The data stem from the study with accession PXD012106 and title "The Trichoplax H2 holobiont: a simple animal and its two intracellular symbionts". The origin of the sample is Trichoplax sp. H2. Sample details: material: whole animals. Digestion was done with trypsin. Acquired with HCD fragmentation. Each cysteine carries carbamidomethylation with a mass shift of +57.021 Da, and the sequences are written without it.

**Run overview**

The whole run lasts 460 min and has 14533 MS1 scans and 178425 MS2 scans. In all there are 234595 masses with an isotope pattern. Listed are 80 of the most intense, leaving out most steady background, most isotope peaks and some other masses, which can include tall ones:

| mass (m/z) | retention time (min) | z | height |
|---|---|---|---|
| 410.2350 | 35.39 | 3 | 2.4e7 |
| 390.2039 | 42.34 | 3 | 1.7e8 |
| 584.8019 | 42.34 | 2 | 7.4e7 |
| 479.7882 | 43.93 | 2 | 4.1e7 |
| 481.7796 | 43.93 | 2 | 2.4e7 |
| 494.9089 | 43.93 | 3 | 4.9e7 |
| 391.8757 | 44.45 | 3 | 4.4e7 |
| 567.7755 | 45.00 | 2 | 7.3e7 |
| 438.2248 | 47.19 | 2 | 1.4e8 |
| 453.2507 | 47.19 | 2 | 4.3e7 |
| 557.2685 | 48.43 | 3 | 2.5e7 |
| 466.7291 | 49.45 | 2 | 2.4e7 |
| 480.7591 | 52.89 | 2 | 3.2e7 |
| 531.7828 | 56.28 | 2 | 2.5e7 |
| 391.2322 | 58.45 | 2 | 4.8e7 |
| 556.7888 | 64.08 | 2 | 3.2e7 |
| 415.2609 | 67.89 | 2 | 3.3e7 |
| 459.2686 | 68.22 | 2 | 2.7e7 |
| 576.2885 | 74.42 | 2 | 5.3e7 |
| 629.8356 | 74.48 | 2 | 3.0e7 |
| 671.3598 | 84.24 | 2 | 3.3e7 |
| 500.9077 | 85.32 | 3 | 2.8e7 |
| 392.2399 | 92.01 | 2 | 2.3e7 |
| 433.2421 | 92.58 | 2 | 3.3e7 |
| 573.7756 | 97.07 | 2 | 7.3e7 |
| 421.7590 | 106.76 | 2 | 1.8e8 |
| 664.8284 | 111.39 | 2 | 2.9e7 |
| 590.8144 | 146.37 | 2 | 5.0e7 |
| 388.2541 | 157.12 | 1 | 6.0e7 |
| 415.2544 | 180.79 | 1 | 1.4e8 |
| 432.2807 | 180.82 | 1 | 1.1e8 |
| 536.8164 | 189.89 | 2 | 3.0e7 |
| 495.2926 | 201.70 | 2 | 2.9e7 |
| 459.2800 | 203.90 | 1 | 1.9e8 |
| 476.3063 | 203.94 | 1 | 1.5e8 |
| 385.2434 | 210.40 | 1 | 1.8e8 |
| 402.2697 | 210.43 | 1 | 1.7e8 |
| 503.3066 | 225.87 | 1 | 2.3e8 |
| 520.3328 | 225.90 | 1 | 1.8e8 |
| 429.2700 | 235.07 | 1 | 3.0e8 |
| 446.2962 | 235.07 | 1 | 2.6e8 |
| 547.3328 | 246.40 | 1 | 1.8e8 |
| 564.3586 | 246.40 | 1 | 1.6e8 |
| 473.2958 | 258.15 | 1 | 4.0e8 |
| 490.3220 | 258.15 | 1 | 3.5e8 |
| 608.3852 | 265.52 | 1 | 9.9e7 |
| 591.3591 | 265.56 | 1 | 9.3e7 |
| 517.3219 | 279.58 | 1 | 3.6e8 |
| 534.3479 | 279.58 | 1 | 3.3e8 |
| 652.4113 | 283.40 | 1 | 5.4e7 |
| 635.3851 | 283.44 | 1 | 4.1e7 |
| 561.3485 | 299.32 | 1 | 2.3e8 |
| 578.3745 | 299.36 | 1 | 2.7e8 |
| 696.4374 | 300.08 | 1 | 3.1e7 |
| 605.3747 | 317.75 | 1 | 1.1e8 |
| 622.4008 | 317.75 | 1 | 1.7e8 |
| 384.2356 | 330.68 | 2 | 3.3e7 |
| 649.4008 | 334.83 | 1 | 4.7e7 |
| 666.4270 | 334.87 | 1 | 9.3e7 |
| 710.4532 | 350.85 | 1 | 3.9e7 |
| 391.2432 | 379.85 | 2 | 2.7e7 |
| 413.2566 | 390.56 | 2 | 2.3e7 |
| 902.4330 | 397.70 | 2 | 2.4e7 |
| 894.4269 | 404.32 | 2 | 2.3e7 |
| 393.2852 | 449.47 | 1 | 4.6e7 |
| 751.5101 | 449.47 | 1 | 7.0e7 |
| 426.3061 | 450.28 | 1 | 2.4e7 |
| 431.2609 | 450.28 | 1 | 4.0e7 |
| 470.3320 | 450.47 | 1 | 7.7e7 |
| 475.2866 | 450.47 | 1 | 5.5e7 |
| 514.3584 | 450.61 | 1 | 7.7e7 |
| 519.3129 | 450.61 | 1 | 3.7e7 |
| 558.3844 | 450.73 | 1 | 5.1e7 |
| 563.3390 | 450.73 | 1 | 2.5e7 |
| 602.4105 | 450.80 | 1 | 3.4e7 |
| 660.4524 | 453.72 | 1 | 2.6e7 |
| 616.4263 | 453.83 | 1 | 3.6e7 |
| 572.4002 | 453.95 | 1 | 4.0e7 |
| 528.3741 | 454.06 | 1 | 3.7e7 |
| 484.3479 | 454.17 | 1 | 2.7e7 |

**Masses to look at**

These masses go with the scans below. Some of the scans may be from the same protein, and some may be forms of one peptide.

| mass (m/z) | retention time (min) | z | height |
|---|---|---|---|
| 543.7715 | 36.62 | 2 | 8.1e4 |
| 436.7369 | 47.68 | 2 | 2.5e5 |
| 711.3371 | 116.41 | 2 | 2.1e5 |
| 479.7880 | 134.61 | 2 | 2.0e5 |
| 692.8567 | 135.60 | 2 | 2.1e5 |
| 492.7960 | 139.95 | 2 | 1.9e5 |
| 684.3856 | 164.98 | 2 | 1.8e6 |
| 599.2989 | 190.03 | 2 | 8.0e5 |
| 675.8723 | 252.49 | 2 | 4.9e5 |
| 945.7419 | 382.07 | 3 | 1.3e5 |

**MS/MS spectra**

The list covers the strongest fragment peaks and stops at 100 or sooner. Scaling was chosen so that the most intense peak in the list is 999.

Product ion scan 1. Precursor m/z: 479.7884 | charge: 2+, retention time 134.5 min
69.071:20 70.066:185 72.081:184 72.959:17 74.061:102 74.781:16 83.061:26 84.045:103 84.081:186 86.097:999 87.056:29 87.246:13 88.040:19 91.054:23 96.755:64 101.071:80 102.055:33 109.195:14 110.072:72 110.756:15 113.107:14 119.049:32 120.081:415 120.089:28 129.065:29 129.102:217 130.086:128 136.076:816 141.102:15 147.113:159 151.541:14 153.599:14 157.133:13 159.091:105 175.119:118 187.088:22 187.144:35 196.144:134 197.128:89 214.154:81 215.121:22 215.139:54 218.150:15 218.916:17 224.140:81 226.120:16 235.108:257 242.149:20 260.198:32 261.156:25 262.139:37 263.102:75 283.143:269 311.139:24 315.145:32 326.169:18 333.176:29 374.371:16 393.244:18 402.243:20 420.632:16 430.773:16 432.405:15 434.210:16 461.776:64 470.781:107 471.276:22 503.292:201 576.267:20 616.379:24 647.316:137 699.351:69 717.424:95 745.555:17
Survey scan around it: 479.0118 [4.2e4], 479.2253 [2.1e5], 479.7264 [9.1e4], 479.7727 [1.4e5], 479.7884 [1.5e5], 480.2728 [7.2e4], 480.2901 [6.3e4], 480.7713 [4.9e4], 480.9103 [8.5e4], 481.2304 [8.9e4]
Sequence: QLTITNLR
Chance of being right: 70%
Peak assignments: 74.061 [imm(T)] | 84.045 [imm(Q-NH3)] | 86.097 [imm(L/I)] | 87.056 [imm(N)] | 101.071 [a1] | 175.119 [y1] | 214.154 [a2] | 224.140 [b2-H2O] | 242.149 [b2] | 326.169 [b3-NH3] | 402.243 [y3] | 470.781 [parent-H2O^2+] | 471.276 [parent-NH3^2+] | 503.292 [y4] | 616.379 [y5] | 717.424 [y6]

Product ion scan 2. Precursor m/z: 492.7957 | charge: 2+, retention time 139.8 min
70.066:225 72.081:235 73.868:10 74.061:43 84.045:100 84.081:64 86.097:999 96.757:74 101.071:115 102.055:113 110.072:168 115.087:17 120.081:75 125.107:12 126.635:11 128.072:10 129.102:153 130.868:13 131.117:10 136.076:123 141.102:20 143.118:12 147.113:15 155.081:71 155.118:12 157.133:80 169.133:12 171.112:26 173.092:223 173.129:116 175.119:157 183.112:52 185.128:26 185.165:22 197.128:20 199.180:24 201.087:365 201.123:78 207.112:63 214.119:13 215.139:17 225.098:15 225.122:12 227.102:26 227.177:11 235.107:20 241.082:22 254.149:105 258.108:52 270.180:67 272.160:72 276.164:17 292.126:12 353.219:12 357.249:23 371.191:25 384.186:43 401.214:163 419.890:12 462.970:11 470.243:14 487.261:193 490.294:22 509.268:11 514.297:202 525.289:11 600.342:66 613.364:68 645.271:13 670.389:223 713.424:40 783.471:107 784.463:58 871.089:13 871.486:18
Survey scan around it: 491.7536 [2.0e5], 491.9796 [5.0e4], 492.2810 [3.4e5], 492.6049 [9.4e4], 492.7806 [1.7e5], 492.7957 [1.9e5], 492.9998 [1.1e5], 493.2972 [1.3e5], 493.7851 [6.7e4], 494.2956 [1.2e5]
Sequence: LSALLPNTR
Chance of being right: 99%
Peak assignments: 70.066 [imm(P)] | 74.061 [imm(T)] | 86.097 [imm(L/I)] | 173.129 [a2] | 175.119 [y1] | 183.112 [b2-H2O] | 201.123 [b2] | 254.149 [b3-H2O] | 272.160 [b3] | 276.164 [y2] | 470.243 [y4-NH3] | 487.261 [y4] | 600.342 [y5] | 713.424 [y6] | 784.463 [y7] | 871.486 [y8]

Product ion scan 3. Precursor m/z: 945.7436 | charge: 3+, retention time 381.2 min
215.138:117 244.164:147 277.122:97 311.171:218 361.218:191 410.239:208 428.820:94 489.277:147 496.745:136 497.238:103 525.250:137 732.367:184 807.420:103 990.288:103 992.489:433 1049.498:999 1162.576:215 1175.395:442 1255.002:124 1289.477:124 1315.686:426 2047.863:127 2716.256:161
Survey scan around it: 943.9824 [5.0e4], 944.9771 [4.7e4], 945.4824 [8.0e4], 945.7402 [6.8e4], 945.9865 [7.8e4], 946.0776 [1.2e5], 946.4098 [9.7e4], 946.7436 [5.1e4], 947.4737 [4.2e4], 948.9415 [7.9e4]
Sequence: unknown

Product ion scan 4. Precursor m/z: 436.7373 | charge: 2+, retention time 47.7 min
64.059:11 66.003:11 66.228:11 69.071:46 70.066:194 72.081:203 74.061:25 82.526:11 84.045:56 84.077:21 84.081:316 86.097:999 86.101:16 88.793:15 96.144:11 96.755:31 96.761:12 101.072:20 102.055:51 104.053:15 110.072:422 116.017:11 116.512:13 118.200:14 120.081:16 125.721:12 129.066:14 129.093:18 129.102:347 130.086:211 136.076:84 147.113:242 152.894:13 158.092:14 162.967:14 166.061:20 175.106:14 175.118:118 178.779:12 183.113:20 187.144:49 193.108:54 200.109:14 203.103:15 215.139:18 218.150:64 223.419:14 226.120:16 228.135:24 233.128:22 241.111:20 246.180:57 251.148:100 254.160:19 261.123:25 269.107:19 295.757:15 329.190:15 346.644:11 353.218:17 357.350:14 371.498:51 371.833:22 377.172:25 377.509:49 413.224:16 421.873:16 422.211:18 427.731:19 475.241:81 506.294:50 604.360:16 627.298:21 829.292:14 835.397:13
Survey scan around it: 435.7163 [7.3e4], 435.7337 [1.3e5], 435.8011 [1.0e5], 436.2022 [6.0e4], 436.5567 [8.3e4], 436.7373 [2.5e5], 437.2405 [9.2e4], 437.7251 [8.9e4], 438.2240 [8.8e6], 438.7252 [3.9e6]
Sequence: HMASSLVK
Chance of being right: 65%
Peak assignments: 72.081 [imm(V)] | 84.081 [imm(K-NH3)] | 86.097 [imm(L/I)] | 104.053 [imm(M)] | 110.072 [imm(H)] | 129.102 [y1-H2O] | 130.086 [y1-NH3] | 147.113 [y1] | 215.139 [y4-NH3^2+] | 241.111 [a2] | 246.180 [y2] | 269.107 [b2] | 427.731 [parent-H2O^2+] | 604.360 [y6] | 627.298 [b6]

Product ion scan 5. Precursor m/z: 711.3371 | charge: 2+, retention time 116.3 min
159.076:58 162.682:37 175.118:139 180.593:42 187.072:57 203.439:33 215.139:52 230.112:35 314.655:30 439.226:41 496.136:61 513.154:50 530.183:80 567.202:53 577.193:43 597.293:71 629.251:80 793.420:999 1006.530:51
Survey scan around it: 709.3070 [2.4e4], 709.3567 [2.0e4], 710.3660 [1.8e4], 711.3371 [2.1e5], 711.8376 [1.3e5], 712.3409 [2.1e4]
Sequence: DADNNVPVSATYR
Chance of being right: 99%
Peak assignments: 159.076 [a2] | 175.118 [y1] | 187.072 [b2] | 439.226 [y3] | 513.154 [b5-NH3] | 530.183 [b5] | 597.293 [y5] | 629.251 [b6] | 793.420 [y7] | 1006.530 [y9]

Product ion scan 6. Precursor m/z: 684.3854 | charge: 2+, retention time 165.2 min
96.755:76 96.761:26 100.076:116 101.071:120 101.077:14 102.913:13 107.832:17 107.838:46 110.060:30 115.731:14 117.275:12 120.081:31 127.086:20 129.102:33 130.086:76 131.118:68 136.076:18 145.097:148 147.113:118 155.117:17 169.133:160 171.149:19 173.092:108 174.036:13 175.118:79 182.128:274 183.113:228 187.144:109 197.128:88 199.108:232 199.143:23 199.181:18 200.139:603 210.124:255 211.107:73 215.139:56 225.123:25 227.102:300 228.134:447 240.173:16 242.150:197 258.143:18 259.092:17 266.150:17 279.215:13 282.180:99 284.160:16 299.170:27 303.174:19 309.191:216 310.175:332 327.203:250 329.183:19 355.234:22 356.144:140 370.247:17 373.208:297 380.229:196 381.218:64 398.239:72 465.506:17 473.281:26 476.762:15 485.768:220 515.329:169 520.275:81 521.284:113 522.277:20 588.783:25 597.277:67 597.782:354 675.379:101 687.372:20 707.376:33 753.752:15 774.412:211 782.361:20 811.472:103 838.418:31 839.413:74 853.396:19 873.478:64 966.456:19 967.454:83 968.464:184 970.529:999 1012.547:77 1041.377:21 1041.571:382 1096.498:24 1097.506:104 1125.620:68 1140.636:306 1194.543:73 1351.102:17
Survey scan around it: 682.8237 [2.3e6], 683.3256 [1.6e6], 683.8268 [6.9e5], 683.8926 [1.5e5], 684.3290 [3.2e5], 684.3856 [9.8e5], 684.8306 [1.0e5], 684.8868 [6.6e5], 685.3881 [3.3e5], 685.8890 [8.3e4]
Sequence: QVVAPVSGDAVGIR
Chance of being right: 99%
Peak assignments: 101.071 [a1] | 169.133 [int. PV-CO] | 171.149 [int. VV-CO] | 175.118 [y1] | 197.128 [int. PV] | 199.143 [int. VV] | 200.139 [a2] | 210.124 [b2-H2O] | 211.107 [b2-NH3] | 228.134 [b2] | 266.150 [int. PVS-H2O] | 284.160 [int. PVS] | 309.191 [b3-H2O] | 310.175 [b3-NH3] | 327.203 [b3] | 370.247 [a4] | 380.229 [b4-H2O] | 398.239 [b4] | 476.762 [y10-H2O^2+] | 485.768 [y10^2+] | 515.329 [y5] | 521.284 [y11^2+] | 675.379 [parent-H2O^2+] | 687.372 [y7] | 774.412 [y8] | 873.478 [y9] | 970.529 [y10] | 1041.571 [y11] | 1140.636 [y12]

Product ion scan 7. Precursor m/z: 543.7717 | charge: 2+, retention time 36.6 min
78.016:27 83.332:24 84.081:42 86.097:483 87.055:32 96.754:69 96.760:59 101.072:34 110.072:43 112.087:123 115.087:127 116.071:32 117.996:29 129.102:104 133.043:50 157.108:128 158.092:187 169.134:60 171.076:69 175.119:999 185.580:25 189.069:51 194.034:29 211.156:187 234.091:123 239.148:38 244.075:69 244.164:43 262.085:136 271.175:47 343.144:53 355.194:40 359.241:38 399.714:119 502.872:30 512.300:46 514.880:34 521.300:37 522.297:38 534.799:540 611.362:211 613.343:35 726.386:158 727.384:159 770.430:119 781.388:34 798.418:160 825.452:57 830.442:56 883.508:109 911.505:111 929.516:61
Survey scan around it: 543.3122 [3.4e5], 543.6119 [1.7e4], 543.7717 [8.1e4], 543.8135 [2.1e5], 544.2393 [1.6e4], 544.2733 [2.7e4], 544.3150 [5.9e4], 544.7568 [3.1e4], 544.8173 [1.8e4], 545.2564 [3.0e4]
Sequence: CTVDGGPRPK
Chance of being right: 85%
Peak assignments: 84.081 [imm(K-NH3)] | 112.087 [imm(R-NH3)] | 129.102 [y1-H2O] | 133.043 [a1] | 234.091 [a2] | 244.075 [b2-H2O] | 244.164 [y2] | 262.085 [b2] | 343.144 [b3-H2O] | 611.362 [y6] | 726.386 [y7] | 825.452 [y8]

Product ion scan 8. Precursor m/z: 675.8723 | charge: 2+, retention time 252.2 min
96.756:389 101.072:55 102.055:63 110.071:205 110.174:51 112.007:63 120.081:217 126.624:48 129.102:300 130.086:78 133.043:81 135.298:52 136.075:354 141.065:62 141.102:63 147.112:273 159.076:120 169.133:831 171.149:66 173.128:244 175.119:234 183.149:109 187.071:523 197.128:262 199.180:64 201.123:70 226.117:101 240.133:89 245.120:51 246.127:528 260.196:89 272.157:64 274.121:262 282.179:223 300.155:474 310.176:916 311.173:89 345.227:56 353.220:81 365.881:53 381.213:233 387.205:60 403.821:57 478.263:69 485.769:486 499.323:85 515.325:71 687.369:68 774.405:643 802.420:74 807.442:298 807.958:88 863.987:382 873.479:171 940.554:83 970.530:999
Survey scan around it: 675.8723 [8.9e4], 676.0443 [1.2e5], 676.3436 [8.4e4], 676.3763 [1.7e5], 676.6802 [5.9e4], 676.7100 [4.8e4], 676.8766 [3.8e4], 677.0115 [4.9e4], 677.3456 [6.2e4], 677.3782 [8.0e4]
Relative to scan 6, this peptide measures about 17.03 Da lighter. Shared peaks include scan 6's y1, y5, y7, y8, y9, y10 and y10^2+. Moved by the same mass: that scan's b3 to 310.176, b4 to 381.213.
Sequence: [Gln->pyro-Glu]-QVVAPVSGDAVGIR
Chance of being right: 99%
Peak assignments: 101.072 [imm(Q)] | 175.119 [y1] | 282.179 [a3] | 310.176 [b3] | 345.227 [y3] | 353.220 [a4] | 381.213 [b4] | 478.263 [b5] | 485.769 [y10^2+] | 515.325 [y5] | 687.369 [y7] | 774.405 [y8] | 873.479 [y9] | 970.530 [y10]

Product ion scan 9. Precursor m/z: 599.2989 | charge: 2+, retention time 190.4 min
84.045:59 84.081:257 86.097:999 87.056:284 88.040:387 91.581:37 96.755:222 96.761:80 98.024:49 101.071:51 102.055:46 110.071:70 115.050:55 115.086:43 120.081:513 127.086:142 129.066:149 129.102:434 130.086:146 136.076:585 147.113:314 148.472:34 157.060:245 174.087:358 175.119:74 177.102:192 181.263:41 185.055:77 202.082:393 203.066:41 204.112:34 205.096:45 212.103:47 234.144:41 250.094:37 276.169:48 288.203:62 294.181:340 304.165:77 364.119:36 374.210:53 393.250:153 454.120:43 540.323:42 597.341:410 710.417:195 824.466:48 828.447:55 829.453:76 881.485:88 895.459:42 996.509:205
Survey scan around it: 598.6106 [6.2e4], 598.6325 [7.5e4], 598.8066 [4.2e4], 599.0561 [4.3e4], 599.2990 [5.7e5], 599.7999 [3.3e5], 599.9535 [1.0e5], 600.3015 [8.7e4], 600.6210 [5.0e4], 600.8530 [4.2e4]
Sequence: NSDGNIGFVFK
Chance of being right: 99%
Peak assignments: 84.081 [imm(K-NH3)] | 86.097 [imm(L/I)] | 87.056 [a1] | 88.040 [imm(D)] | 120.081 [imm(F)] | 129.102 [y1-H2O] | 130.086 [y1-NH3] | 147.113 [y1] | 174.087 [a2] | 177.102 [int. GF-CO] | 185.055 [b2-NH3] | 202.082 [b2] | 203.066 [int. SD] | 205.096 [int. GF] | 276.169 [y2-H2O] | 294.181 [y2] | 304.165 [int. GFV] | 393.250 [y3] | 540.323 [y4] | 597.341 [y5] | 710.417 [y6] | 824.466 [y7] | 881.485 [y8] | 996.509 [y9]

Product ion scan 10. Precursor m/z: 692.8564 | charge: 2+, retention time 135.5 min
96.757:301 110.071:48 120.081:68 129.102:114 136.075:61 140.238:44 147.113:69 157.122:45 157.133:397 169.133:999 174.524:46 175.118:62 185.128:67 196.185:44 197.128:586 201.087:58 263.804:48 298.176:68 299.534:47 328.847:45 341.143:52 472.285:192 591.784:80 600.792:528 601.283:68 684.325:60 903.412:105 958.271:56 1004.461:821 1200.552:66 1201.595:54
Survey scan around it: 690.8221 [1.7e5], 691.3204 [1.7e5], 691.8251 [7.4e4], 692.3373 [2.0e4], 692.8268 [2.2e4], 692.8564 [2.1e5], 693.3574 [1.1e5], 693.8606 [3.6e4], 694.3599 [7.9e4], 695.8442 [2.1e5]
Sequence: AIPVTDSNDSPIR
Chance of being right: 90%
Peak assignments: 157.133 [a2] | 169.133 [int. PV-CO] | 175.118 [y1] | 185.128 [b2] | 197.128 [int. PV] | 298.176 [int. PVT] | 472.285 [y4] | 591.784 [y11-H2O^2+] | 600.792 [y11^2+] | 684.325 [y6-NH3] | 903.412 [y8] | 1004.461 [y9]

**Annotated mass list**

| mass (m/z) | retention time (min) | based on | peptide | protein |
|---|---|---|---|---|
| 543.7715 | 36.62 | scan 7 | CTVDGGPRPK | Uncharacterized protein (B3SCJ5) |
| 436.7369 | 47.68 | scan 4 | HMASSLVK (uncertain) | PDZ domain-containing protein (B3S229), if the peptide is right |
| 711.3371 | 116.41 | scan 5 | DADNNVPVSATYR | Uncharacterized protein (B3SCJ5) |
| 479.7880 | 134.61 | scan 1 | QLTITNLR (uncertain) | Uncharacterized protein (B3SCJ5), if the peptide is right |
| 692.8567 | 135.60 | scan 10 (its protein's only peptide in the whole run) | AIPVTDSNDSPIR | Cilia- and flagella-associated protein 44 (B3SCU7) (rests on one peptide) |
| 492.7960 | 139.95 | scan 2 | LSALLPNTR | Uncharacterized protein (B3SCJ5) |
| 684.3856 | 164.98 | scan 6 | QVVAPVSGDAVGIR | PDZ domain-containing protein (B3S229) |
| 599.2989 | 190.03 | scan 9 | NSDGNIGFVFK | PDZ domain-containing protein (B3S229) |
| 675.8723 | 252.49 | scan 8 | [Gln->pyro-Glu]-QVVAPVSGDAVGIR | PDZ domain-containing protein (B3S229) |
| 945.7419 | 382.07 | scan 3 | no label | - |

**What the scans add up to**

- Scans 2, 5 and 7: 3 peptides of Uncharacterized protein (TRIADDRAFT_33302, B3SCJ5, Trichoplax adhaerens). These scans cover residues 189-198, 406-418 and 520-528 of its 601 residues. Scan 1 may belong here too.
- Scans 6, 8 and 9: 2 peptides of PDZ domain-containing protein (TRIADDRAFT_64065, B3S229, Trichoplax adhaerens). These scans cover residues 95-108 and 208-218 of its 302 residues. Scan 4 may belong here too.